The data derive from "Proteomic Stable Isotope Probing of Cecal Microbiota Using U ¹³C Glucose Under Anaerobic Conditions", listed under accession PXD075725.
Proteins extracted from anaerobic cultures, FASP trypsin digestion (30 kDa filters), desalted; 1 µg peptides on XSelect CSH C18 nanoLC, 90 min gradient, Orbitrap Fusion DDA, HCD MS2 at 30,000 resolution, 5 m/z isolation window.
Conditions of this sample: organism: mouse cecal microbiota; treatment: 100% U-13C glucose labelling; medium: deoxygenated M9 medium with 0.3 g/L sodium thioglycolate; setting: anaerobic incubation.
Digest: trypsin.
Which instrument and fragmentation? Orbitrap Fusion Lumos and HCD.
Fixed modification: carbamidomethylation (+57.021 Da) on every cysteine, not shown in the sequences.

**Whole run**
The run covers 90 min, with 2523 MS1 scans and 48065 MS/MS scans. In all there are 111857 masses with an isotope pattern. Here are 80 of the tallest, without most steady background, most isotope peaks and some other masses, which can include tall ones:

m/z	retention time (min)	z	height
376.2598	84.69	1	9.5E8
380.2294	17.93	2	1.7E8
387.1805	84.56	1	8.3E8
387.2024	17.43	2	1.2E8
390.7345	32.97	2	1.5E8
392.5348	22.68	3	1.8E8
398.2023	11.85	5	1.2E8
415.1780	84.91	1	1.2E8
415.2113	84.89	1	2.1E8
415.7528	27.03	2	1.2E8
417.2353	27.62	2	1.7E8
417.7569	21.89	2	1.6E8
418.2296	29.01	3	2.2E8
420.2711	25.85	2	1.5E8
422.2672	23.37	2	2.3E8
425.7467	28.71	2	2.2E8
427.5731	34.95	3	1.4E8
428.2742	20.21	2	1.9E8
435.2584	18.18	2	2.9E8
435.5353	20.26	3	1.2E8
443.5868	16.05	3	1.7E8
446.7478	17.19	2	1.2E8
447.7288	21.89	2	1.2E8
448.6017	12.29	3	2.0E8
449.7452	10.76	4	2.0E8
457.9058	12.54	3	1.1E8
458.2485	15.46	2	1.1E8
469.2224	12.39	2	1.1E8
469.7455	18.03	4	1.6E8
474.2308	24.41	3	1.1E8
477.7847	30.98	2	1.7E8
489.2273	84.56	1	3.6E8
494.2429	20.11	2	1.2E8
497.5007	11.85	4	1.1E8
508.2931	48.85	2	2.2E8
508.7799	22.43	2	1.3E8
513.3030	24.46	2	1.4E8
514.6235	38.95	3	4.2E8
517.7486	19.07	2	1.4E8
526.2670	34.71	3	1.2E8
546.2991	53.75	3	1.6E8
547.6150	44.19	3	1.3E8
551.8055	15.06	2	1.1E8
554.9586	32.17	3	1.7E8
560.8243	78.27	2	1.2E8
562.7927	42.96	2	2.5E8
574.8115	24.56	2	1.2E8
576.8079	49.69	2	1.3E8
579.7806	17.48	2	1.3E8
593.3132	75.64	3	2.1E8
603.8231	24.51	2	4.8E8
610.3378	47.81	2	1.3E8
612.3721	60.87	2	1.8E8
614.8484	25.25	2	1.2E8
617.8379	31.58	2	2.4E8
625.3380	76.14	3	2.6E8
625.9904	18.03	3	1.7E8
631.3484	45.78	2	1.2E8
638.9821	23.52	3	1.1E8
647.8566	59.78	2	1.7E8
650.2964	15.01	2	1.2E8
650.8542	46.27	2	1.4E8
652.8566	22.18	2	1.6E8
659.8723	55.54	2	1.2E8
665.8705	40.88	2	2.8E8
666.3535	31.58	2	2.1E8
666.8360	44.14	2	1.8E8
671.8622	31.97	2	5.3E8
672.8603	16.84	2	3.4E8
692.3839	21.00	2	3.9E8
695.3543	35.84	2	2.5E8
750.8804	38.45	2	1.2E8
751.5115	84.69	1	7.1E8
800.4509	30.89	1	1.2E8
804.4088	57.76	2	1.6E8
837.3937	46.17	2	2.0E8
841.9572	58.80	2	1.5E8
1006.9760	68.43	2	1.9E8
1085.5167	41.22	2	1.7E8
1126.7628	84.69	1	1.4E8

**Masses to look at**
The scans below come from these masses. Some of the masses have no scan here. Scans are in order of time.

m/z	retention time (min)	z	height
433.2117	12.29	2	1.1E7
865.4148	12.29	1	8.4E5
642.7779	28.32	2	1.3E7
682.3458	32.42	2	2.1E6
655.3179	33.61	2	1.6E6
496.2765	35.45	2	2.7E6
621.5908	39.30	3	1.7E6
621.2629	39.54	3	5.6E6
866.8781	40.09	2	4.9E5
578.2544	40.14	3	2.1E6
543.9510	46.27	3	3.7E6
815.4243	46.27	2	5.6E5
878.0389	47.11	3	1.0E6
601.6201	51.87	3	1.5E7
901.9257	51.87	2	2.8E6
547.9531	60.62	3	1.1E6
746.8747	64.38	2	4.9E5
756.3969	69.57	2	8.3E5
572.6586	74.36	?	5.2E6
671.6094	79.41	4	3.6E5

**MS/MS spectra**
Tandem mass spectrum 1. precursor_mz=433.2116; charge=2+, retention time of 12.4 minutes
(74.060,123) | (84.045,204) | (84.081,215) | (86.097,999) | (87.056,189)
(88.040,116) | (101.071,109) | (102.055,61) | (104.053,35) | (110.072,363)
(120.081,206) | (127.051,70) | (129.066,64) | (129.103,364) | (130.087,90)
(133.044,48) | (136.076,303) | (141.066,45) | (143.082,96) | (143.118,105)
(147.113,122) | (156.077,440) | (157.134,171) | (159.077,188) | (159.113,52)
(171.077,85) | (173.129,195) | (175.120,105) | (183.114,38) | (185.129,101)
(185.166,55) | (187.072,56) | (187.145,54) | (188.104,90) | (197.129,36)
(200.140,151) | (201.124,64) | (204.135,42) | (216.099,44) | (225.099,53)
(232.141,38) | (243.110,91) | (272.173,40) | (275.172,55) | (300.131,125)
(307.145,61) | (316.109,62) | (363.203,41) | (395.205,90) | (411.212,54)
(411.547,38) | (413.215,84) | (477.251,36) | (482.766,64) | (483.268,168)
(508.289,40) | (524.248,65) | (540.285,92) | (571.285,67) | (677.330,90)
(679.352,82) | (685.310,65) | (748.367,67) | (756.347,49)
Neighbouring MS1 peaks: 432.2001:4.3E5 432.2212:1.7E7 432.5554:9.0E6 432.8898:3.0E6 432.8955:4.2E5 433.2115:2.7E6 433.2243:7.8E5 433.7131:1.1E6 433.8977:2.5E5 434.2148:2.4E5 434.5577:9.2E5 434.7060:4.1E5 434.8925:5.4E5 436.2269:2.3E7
Annotated peaks: 175.120: y1 +R, 232.141: y2 +G, 395.205: y3 +Y, 508.289: y4 +I, 679.352: y6 +GN, 187.072: b2 +DA, 88.040: a1, 159.077: a2, 216.099: a3, 243.110: internal-AGN, 86.097: Imm-L/I, 87.056: Imm-N, 136.076: Imm-Y
Best hit: DAGNIYGR
Conf.: good
Alternatives: n/a

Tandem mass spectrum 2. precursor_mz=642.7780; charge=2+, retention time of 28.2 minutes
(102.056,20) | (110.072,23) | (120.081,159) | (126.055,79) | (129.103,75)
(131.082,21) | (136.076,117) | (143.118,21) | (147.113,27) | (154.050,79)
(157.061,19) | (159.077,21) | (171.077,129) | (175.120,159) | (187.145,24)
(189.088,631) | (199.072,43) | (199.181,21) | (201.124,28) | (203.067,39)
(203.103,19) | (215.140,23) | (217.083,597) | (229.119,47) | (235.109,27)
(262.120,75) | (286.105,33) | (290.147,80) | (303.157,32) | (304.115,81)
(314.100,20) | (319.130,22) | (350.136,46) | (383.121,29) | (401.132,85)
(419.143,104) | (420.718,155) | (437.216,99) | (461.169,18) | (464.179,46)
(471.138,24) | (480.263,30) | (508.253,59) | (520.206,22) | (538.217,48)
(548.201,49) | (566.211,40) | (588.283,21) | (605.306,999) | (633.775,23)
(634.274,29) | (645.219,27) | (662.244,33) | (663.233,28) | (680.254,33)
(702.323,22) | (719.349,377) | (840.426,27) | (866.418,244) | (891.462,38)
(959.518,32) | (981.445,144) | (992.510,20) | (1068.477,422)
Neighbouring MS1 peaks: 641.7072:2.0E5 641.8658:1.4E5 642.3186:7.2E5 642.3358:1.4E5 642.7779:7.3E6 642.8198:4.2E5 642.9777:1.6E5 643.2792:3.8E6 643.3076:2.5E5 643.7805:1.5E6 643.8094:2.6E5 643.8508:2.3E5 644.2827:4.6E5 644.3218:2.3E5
Annotated peaks: 175.120: y1 +R, 290.147: y2 +D, 437.216: y3 +F, 508.253: y4 +A, 605.306: y5 +P, 303.157: y5++, 719.349: y6 +N, 866.418: y7 +F, 981.445: y8 +D, 1068.477: y9 +S, 217.083: b2 +SE, 304.115: b3 +S, 419.143: b4 +D, 566.211: b5 +F, 680.254: b6 +N, 588.283: y5-NH3, 702.323: y6-NH3, 199.072: b2-H2O, 286.105: b3-H2O, 401.132: b4-H2O, 548.201: b5-H2O, 662.244: b6-H2O, 663.233: b6-NH3, 189.088: a2, 538.217: a5, 633.775: parent-H2O++, 634.274: parent-NH3++, 203.067: internal-SD, 262.120: internal-FN, 350.136: internal-SDF, 464.179: internal-SDFN, 102.056: Imm-E, 120.081: Imm-F
Best hit: SESDFNPAFDR
Conf.: firm
Alternatives: n/a

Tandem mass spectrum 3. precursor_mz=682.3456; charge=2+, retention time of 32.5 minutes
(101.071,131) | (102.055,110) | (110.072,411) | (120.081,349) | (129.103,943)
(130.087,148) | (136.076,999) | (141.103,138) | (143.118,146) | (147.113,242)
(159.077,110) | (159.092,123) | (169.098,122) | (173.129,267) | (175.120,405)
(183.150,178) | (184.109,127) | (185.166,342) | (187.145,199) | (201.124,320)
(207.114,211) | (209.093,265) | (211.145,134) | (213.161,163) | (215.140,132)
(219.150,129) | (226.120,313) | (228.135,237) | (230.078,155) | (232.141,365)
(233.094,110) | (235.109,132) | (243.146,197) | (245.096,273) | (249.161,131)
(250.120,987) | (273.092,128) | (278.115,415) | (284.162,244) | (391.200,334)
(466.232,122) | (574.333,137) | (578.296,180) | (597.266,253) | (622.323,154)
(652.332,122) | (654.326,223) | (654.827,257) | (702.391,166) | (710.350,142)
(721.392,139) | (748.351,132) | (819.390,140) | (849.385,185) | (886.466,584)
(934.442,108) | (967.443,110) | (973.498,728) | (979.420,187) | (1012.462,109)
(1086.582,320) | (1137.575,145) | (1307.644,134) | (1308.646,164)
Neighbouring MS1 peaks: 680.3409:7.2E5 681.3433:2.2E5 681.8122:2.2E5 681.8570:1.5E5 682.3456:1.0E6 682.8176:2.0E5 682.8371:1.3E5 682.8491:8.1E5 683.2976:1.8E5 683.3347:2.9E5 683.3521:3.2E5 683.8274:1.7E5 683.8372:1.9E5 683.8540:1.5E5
Annotated peaks: 175.120: y1 +R, 886.466: y8, 973.498: y9 +S, 1086.582: y10 +I, 278.115: b2 +NY, 391.200: b3 +I, 250.120: a2, 102.055: Imm-E, 136.076: Imm-Y
Best hit: NYISPAETEALR
Conf.: good
Alternatives: n/a

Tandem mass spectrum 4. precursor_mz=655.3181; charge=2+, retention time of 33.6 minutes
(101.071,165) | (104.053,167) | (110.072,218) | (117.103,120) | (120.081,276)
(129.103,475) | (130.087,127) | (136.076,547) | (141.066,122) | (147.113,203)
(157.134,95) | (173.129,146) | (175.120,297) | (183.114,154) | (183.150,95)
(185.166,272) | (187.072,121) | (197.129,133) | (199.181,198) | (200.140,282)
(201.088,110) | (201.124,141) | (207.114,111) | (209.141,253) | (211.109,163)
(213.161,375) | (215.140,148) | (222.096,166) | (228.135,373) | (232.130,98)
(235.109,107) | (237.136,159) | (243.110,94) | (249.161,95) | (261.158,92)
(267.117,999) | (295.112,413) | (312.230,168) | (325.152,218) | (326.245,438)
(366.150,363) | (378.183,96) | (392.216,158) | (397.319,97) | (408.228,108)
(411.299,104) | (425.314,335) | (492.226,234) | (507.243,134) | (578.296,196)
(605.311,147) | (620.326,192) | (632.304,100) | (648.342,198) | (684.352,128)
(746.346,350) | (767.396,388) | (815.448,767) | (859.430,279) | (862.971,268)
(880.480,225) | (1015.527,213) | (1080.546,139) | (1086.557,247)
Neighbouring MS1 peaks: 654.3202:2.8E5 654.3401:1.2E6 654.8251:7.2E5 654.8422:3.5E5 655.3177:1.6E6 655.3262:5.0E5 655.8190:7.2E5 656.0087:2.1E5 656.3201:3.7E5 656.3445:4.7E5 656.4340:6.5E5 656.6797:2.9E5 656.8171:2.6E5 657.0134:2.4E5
Annotated peaks: 147.113: y1 +K, 378.183: y3 +CA, 492.226: y4 +N, 605.311: y5 +I, 815.448: y7 +PL, 408.228: y7++, 1015.527: y9 +AE, 295.112: b2 +MY, 366.150: b3 +A, 129.103: y1-H2O, 130.087: y1-NH3, 200.140: y2-H2O, 201.124: y2-NH3, 267.117: a2, 104.053: Imm-M, 136.076: Imm-Y
Best hit: MYAEPLINCAK
Conf.: firm
Alternatives: n/a

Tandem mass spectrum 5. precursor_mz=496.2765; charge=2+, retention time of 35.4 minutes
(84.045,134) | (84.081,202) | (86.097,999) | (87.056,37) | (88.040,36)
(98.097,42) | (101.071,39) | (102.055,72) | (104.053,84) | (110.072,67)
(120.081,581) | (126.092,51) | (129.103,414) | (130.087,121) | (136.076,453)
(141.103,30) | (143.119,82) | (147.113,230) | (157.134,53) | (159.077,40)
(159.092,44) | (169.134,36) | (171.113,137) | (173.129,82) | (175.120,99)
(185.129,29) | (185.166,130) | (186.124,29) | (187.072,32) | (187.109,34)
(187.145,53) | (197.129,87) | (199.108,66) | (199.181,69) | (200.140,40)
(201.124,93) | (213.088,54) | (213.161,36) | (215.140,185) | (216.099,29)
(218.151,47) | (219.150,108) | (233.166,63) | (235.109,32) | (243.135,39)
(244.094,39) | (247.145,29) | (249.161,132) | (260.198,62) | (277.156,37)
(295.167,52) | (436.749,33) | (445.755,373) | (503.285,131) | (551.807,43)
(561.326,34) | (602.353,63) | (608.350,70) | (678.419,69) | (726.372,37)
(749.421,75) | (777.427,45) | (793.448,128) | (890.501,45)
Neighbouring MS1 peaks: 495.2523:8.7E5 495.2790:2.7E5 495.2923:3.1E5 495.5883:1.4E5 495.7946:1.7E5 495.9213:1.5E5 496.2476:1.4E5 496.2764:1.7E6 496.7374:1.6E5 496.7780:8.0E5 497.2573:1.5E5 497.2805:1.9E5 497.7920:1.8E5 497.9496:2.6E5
Annotated peaks: 147.113: y1 +K, 260.198: y2 +L, 678.419: y6, 793.448: y7 +D, 890.501: y8 +P, 445.755: y8++, 199.108: b2 +TP, 129.103: y1-H2O, 130.087: y1-NH3, 436.749: y8-H2O++, 171.113: a2, 159.077: internal-GT, 187.145: internal-TL-CO, 197.129: internal-TL-H2O, 213.088: internal-PD, 215.140: internal-TL, 84.081: Imm-K-NH3, 86.097: Imm-L/I, 88.040: Imm-D, 120.081: Imm-F
Best hit: TPDGTLFLK
Conf.: firm
Alternatives: n/a

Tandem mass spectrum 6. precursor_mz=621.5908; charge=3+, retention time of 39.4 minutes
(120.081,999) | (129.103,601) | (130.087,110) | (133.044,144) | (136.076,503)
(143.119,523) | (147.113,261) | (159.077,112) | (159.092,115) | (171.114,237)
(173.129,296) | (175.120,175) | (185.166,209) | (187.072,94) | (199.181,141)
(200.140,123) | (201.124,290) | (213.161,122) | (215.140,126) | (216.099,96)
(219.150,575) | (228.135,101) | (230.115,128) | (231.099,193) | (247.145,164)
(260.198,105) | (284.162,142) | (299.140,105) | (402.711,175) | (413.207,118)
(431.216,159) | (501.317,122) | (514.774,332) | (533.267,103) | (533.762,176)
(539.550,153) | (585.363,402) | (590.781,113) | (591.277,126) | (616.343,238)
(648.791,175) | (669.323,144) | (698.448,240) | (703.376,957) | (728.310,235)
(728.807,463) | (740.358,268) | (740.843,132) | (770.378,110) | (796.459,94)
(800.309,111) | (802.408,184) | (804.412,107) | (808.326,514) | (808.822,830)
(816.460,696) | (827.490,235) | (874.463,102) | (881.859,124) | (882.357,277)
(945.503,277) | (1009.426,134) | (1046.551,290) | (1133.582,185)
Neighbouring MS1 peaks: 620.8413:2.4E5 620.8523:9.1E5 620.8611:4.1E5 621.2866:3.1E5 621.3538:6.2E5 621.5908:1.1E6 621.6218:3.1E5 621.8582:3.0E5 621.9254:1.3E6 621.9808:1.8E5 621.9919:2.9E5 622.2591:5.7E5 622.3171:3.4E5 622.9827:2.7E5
Annotated peaks: 175.120: y1 +R, 804.412: y7, 402.711: y7++, 533.762: y9++ +FN[Deamidated], 591.277: y10++ +D, 648.791: y11++ +D, 728.807: y12++ +C, 808.822: y13++ +C, 539.550: y13+++, 882.357: y14++ +F, 247.145: b2 +VF, 800.309: y13-NH3++, 219.150: a2, 120.081: Imm-F, 133.044: Imm-C(cam)
Best hit: VFCCDDFN[Deamidated]GFDRGPR
Conf.: good
Alternatives: n/a

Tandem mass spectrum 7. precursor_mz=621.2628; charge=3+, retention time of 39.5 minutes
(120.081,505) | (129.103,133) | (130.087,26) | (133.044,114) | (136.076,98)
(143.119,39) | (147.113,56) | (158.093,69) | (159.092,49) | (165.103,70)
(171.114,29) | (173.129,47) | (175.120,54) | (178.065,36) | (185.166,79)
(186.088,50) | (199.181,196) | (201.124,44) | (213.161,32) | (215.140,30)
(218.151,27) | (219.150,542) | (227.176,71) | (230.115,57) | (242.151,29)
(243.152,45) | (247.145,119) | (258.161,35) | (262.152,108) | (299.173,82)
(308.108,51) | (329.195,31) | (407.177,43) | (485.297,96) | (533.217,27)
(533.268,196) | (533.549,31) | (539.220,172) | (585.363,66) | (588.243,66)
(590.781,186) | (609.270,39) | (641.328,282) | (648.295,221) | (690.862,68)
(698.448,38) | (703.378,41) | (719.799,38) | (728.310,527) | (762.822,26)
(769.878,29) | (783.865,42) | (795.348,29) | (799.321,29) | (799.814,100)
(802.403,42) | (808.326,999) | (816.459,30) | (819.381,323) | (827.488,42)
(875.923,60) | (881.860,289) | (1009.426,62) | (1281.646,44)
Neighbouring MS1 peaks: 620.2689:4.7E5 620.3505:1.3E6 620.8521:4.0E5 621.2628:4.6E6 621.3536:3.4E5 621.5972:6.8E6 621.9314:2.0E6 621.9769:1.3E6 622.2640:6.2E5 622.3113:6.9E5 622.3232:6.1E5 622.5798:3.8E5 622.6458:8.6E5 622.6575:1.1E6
Relative to scan 6, this peptide measures about 0.98 Da lighter. Recurring here: scan 6's b2 and y1. Moved by the same mass, divided by the ion's charge: scan 6's y9++ to 533.268, y10++ to 590.781, y11++ to 648.295, y12++ to 728.310, y13++ to 808.326.
Annotated peaks: 175.120: y1 +R, 329.195: y3 +GP, 165.103: y3++, 485.297: y4 +R, 243.152: y4++, 533.268: y9++, 590.781: y10++ +D, 648.295: y11++ +D, 728.310: y12++ +C, 808.326: y13++ +C, 539.220: y13+++, 881.860: y14++ +F, 588.243: y14+++, 247.145: b2 +VF, 407.177: b3 +C, 158.093: y1-NH3, 719.799: y12-NH3++, 799.321: y13-H2O++, 799.814: y13-NH3++, 219.150: a2, 308.108: internal-FC, 120.081: Imm-F, 133.044: Imm-C(cam)
Best hit: VFCCDDFNGFDRGPR
Conf.: firm
Alternatives: n/a

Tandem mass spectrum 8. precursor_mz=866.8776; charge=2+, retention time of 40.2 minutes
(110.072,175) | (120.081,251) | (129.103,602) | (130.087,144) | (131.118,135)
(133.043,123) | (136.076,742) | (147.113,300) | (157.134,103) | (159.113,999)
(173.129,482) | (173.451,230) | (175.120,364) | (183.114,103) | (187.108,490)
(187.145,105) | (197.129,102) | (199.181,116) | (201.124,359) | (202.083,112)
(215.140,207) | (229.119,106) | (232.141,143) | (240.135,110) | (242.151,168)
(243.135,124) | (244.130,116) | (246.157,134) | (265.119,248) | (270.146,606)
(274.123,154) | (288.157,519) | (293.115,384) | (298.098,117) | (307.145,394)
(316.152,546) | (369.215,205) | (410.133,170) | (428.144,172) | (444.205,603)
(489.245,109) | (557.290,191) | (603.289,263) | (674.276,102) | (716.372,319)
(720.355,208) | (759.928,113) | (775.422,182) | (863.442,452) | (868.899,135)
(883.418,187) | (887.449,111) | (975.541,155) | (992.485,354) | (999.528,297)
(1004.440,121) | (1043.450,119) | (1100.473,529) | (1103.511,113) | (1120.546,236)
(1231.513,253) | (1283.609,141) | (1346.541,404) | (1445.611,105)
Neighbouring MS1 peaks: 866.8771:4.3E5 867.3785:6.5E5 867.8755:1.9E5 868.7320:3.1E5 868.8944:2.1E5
Annotated peaks: 147.113: y1 +K, 307.145: y2 +C, 444.205: y3 +H, 557.290: y4 +L, 720.355: y5 +Y, 883.418: y6 +Y, 1043.450: y7 +C, 1100.473: y8 +G, 1231.513: y9 +M, 1346.541: y10 +D, 1445.611: y11 +V, 187.108: b2 +SV, 288.157: b3 +T, 129.103: y1-H2O, 130.087: y1-NH3, 270.146: b3-H2O, 369.215: b4-H2O, 159.113: a2, 173.129: internal-VT-CO, 183.114: internal-VT-H2O, 201.124: internal-VT, 298.098: internal-HC, 316.152: internal-TVD, 110.072: Imm-H, 133.043: Imm-C(cam), 136.076: Imm-Y
Best hit: SVTVDMGCYYLHCK
Conf.: firm
Alternatives: n/a

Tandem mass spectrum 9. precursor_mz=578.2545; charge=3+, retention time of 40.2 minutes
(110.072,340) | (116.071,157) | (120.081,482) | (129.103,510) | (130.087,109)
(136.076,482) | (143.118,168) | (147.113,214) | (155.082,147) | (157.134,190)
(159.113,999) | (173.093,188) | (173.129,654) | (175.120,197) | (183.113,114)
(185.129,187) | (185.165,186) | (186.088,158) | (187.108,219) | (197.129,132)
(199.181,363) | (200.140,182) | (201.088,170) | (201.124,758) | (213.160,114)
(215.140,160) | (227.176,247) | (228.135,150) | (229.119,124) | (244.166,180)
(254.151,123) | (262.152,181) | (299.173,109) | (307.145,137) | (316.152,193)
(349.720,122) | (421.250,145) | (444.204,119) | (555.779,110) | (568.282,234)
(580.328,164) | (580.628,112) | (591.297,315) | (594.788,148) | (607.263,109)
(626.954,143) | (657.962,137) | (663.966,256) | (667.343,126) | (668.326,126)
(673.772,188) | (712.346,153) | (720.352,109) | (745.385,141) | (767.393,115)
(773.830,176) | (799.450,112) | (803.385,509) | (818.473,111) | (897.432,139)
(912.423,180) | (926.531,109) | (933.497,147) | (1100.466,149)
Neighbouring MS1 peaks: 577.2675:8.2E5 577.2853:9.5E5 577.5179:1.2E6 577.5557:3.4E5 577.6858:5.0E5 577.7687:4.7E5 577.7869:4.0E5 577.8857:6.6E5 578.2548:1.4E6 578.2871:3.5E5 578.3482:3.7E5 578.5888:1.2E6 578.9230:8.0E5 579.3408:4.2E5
Same neutral mass as scan 8, at another charge and at about the same time. Shared peaks include scan 8's b2, y1, y2, y3, y5 and y8.
Annotated peaks: 147.113: y1 +K, 307.145: y2 +C, 444.204: y3 +H, 720.352: y5 +YL, 1100.466: y8 +GCY, 673.772: y10++ +DM, 773.830: y12++ +TV, 187.108: b2 +SV, 129.103: y1-H2O, 130.087: y1-NH3, 159.113: a2, 316.152: internal-TVD, 110.072: Imm-H, 136.076: Imm-Y
Best hit: SVTVDMGCYYLHCK
Conf.: firm
Alternatives: n/a

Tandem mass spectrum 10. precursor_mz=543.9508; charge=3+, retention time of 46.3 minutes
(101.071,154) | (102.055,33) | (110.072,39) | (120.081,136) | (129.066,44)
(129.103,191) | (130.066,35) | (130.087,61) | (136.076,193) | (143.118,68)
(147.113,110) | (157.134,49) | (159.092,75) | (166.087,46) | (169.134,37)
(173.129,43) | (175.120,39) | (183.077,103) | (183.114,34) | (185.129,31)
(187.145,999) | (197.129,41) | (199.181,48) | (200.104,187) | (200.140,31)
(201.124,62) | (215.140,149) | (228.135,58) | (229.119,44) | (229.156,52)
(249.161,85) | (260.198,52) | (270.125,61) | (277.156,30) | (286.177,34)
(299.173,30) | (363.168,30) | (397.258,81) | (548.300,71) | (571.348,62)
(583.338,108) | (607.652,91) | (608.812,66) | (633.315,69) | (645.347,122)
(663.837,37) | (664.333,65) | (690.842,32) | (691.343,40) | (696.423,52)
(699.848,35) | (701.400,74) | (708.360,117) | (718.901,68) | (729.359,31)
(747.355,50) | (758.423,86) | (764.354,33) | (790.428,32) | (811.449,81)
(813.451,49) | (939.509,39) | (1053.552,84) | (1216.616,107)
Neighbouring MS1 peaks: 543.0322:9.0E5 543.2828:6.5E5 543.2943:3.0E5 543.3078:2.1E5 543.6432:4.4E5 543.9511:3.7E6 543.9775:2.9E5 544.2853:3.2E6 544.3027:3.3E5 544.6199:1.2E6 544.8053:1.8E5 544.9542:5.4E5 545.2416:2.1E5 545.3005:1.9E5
Annotated peaks: 147.113: y1 +K, 260.198: y2 +L, 397.258: y3 +H, 583.338: y4 +W, 696.423: y5 +I, 811.449: y6 +D, 939.509: y7 +Q, 1053.552: y8 +N, 1216.616: y9 +Y, 608.812: y9++, 708.360: y11++ +AQ, 215.140: b2 +TI, 286.177: b3 +A, 691.343: b6 +QYN, 129.103: y1-H2O, 130.087: y1-NH3, 663.837: y10-H2O++, 664.333: y10-NH3++, 699.848: y11-NH3++, 197.129: b2-H2O, 187.145: a2, 157.134: internal-IA-CO, 185.129: internal-IA, 200.104: internal-AQ, 201.124: internal-DI-CO, 229.119: internal-DI, 363.168: internal-AQY, 101.071: Imm-Q, 110.072: Imm-H, 136.076: Imm-Y, 159.092: Imm-W
Best hit: TIAQYNQDIWHLK
Conf.: firm
Alternatives: n/a

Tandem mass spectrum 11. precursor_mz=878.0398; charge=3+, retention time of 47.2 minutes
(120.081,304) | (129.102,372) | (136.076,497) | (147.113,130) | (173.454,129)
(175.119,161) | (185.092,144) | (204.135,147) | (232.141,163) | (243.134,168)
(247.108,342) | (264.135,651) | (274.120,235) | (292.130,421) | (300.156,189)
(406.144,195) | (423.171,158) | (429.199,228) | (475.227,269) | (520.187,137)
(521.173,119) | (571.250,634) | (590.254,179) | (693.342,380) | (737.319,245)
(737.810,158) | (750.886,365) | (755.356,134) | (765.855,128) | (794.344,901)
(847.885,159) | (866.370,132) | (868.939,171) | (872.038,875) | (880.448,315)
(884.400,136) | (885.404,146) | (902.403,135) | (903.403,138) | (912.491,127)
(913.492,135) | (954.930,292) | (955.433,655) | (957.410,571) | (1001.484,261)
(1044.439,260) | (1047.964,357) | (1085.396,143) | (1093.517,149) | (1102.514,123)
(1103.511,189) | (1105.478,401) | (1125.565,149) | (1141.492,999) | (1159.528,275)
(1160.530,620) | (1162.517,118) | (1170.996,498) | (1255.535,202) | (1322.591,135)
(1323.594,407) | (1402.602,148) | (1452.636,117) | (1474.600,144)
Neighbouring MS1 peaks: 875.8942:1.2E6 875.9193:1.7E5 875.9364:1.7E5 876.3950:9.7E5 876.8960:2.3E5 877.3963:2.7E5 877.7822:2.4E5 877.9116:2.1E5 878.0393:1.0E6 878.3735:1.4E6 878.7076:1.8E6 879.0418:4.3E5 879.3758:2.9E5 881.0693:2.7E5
Annotated peaks: 175.119: y1 +R, 232.141: y2 +G, 475.227: y4 +NE, 590.254: y5 +D, 737.319: y6 +F, 794.344: y7 +G, 957.410: y8 +Y, 1044.439: y9 +S, 1141.492: y10 +P, 571.250: y10++, 1255.535: y11 +N, 1402.602: y12 +F, 765.855: y13++ +K, 954.930: y16++ +SQY, 1047.964: y18++ +GE, 1105.478: y19++ +D, 1170.996: y20++ +M, 292.130: b2 +QY, 423.171: b3 +M, 902.403: y15-H2O++, 274.120: b2-H2O, 406.144: b3-NH3, 520.187: b4-H2O, 521.173: b4-NH3, 1085.396: b9-NH3, 1474.600: b12-NH3, 264.135: a2, 872.038: parent-H2O+++, 185.092: internal-PS, 120.081: Imm-F, 136.076: Imm-Y, 955.433: y16++ 13C
Best hit: QYMDGESQYKFNPSYGFDNEGR
Conf.: firm
Alternatives: n/a

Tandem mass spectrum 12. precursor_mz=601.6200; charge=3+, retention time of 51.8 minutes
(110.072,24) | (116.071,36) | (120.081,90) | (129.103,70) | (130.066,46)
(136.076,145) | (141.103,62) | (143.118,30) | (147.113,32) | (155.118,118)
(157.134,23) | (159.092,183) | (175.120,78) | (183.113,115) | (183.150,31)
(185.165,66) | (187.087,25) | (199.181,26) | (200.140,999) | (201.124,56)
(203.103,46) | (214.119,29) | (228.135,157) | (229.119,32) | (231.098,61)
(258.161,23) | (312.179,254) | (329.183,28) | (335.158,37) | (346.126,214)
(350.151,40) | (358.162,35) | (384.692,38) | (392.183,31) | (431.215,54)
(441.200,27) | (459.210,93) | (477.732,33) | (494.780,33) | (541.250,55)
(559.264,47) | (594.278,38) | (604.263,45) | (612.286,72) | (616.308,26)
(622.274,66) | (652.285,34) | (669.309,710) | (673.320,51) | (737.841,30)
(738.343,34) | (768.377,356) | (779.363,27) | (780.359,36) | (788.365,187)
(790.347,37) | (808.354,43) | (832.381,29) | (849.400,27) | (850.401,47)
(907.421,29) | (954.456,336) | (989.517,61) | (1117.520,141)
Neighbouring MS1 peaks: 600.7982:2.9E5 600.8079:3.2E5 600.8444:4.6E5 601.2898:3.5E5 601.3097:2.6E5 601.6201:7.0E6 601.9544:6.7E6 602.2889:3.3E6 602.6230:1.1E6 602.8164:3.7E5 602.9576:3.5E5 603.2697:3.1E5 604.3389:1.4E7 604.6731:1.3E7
Annotated peaks: 175.120: y1 +R, 312.179: y2 +H, 541.250: y4 +ND, 612.286: y5 +A, 669.309: y6 +G, 335.158: y6++, 768.377: y7 +V, 384.692: y7++, 954.456: y8 +W, 477.732: y8++, 1117.520: y9 +Y, 559.264: y9++, 673.320: y11++ +DL, 737.841: y12++ +E, 788.365: y13++ +T, 228.135: b2 +NI, 329.183: b3 +T, 849.400: b7, 594.278: y5-H2O, 652.285: y6-NH3, 779.363: y13-H2O++, 441.200: b4-NH3, 832.381: b7-NH3, 200.140: a2, 201.124: internal-DL-CO, 203.103: internal-TE-CO, 229.119: internal-DL, 231.098: internal-TE, 346.126: internal-TED, 350.151: internal-YW, 358.162: internal-EDL, 392.183: internal-DLY, 459.210: internal-ITED, 110.072: Imm-H, 136.076: Imm-Y, 159.092: Imm-W, 738.343: y12++ 13C
Best hit: NITEDLYWVGANDHR
Conf.: firm
Alternatives: n/a

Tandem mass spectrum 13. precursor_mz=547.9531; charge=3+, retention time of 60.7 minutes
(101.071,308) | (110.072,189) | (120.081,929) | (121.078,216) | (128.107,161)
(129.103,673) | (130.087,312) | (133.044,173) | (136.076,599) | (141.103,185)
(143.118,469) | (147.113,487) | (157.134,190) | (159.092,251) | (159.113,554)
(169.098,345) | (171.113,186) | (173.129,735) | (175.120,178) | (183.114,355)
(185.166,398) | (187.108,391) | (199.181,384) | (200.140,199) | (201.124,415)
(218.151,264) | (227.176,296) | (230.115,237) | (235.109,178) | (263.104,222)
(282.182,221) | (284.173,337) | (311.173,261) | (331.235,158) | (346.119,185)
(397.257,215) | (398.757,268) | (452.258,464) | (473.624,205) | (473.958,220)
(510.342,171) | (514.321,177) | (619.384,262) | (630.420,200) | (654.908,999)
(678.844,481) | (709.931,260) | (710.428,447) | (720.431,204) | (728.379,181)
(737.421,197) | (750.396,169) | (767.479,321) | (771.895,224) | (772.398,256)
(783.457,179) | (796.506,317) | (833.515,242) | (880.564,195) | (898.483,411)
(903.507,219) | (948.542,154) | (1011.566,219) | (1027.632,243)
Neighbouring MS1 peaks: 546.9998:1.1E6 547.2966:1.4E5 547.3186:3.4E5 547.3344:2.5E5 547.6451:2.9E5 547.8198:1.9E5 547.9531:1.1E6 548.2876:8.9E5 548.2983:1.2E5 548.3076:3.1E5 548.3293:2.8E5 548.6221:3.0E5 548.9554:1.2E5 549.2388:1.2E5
Annotated peaks: 147.113: y1 +K, 284.173: y2 +H, 397.257: y3 +I, 510.342: y4 +I, 783.457: y6 +CL, 898.483: y7 +D, 1011.566: y8 +L, 678.844: y11++ +CNA, 728.379: y12++ +V, 771.895: y13++ +S, 187.108: b2 +VS, 129.103: y1-H2O, 130.087: y1-NH3, 169.098: b2-H2O, 159.113: a2, 346.119: internal-CNA, 110.072: Imm-H, 133.044: Imm-C(cam), 772.398: y13++ 13C
Best hit: VSVCNALDCLIIHK
Conf.: firm
Alternatives: n/a

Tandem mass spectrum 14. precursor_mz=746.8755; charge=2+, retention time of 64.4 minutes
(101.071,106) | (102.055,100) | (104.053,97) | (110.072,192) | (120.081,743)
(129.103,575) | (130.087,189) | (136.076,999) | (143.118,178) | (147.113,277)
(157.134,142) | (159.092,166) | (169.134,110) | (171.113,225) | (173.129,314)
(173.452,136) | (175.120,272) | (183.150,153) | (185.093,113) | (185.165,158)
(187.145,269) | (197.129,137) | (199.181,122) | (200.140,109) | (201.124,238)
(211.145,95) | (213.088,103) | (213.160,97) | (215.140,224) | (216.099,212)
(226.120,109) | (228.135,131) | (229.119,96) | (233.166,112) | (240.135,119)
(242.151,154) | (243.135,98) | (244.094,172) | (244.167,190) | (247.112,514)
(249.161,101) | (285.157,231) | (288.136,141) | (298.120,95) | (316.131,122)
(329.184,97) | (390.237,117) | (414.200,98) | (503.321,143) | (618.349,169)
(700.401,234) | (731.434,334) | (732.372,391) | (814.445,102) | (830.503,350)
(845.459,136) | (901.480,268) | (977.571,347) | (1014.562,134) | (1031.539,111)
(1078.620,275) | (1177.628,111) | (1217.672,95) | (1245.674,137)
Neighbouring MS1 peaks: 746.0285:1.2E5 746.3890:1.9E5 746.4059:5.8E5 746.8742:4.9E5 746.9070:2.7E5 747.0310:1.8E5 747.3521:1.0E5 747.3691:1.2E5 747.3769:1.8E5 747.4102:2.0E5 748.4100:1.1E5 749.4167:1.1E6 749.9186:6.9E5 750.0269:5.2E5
Annotated peaks: 175.120: y1 +R, 700.401: y6, 814.445: y7 +N, 901.480: y8 +S, 1014.562: y9 +L, 1177.628: y10 +Y, 316.131: b2 +EW, 298.120: b2-H2O, 102.055: a1, 288.136: a2, 136.076: Imm-Y, 159.092: Imm-W
Best hit: EWYLSNPVDLTR
Conf.: firm
Alternatives: n/a

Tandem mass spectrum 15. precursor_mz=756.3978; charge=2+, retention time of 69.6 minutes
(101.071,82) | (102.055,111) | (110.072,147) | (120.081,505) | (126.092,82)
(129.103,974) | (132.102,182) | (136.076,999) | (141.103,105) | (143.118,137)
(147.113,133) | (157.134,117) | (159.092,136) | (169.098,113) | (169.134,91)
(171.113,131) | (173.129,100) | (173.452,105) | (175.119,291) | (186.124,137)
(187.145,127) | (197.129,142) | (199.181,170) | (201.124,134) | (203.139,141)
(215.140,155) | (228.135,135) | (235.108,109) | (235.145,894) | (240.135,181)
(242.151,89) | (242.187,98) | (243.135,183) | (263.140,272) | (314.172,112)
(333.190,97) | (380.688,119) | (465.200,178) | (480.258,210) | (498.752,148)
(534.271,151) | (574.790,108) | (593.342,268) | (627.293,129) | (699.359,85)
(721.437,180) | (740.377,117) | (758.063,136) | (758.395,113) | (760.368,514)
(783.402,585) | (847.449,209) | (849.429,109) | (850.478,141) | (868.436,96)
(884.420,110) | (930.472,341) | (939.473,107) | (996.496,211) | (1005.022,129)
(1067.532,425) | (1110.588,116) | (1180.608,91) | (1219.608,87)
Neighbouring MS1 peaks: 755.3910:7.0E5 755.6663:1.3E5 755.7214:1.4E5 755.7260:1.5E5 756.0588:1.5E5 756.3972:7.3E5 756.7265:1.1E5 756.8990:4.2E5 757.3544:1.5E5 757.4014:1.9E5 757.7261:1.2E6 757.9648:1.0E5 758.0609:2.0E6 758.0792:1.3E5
Annotated peaks: 132.102: y1 +L, 203.139: y2 +A, 627.293: b6, 740.377: b7 +L, 868.436: b9 +GA, 939.473: b10 +A, 996.496: b11 +G, 498.752: b11++, 1067.532: b12 +A, 534.271: b12++, 1180.608: b13 +I, 314.172: y3-H2O, 102.055: Imm-E, 110.072: Imm-H
Best hit: SMTGHLLGAAGAIEAL
Conf.: firm
Alternatives: n/a

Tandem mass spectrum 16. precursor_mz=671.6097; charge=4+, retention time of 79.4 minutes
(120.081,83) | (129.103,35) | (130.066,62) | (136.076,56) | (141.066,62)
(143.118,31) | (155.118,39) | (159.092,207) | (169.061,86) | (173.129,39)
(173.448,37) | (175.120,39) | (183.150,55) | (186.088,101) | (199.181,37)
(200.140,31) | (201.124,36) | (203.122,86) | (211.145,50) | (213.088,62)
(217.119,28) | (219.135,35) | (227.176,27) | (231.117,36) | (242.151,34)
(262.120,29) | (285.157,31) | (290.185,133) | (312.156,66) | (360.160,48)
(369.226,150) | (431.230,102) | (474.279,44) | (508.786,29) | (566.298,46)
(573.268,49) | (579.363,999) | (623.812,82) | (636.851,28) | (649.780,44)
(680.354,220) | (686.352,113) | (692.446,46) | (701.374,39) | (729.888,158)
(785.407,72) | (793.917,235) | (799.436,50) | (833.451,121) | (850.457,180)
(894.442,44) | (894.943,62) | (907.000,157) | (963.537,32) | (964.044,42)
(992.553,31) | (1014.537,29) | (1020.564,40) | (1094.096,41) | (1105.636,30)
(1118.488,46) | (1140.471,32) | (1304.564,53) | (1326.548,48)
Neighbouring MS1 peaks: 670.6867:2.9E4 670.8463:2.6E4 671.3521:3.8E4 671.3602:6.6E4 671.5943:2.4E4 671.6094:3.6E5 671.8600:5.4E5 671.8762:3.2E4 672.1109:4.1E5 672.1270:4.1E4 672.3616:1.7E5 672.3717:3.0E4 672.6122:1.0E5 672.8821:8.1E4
Annotated peaks: 175.120: y1 +R, 474.279: y4 +NKG, 508.786: y9++, 566.298: y10++ +D, 623.812: y11++ +D, 680.354: y12++ +L, 729.888: y13++ +V, 793.917: y14++ +Q, 850.457: y15++ +L, 907.000: y16++ +L, 963.537: y17++ +I, 1020.564: y18++ +N, 1094.096: y19++ +F, 833.451: y22+++ +PDV, 186.088: b2 +AN, 785.407: y14-NH3++, 169.061: b2-NH3, 312.156: internal-PDV, 573.268: internal-PDVFN, 686.352: internal-PDVFNI, 120.081: Imm-F, 964.044: y17++ 13C
Best hit: ANPDVFNILLQVLDDGRLTDNKGR
Conf.: firm
Alternatives: n/a

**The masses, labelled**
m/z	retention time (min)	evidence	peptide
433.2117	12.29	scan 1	DAGNIYGR
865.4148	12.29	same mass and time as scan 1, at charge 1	DAGNIYGR
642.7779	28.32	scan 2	SESDFNPAFDR
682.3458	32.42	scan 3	NYISPAETEALR
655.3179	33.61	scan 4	MYAEPLINCAK
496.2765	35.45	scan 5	TPDGTLFLK
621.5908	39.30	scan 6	VFCCDDFN[Deamidated]GFDRGPR
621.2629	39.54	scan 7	VFCCDDFNGFDRGPR
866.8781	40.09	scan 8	SVTVDMGCYYLHCK
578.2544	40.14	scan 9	SVTVDMGCYYLHCK
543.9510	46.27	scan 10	TIAQYNQDIWHLK
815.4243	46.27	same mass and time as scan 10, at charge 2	TIAQYNQDIWHLK
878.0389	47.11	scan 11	QYMDGESQYKFNPSYGFDNEGR
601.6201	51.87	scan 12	NITEDLYWVGANDHR
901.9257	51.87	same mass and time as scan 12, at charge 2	NITEDLYWVGANDHR
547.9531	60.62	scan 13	VSVCNALDCLIIHK
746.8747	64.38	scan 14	EWYLSNPVDLTR
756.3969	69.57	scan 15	SMTGHLLGAAGAIEAL
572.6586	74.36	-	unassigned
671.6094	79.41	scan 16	ANPDVFNILLQVLDDGRLTDNKGR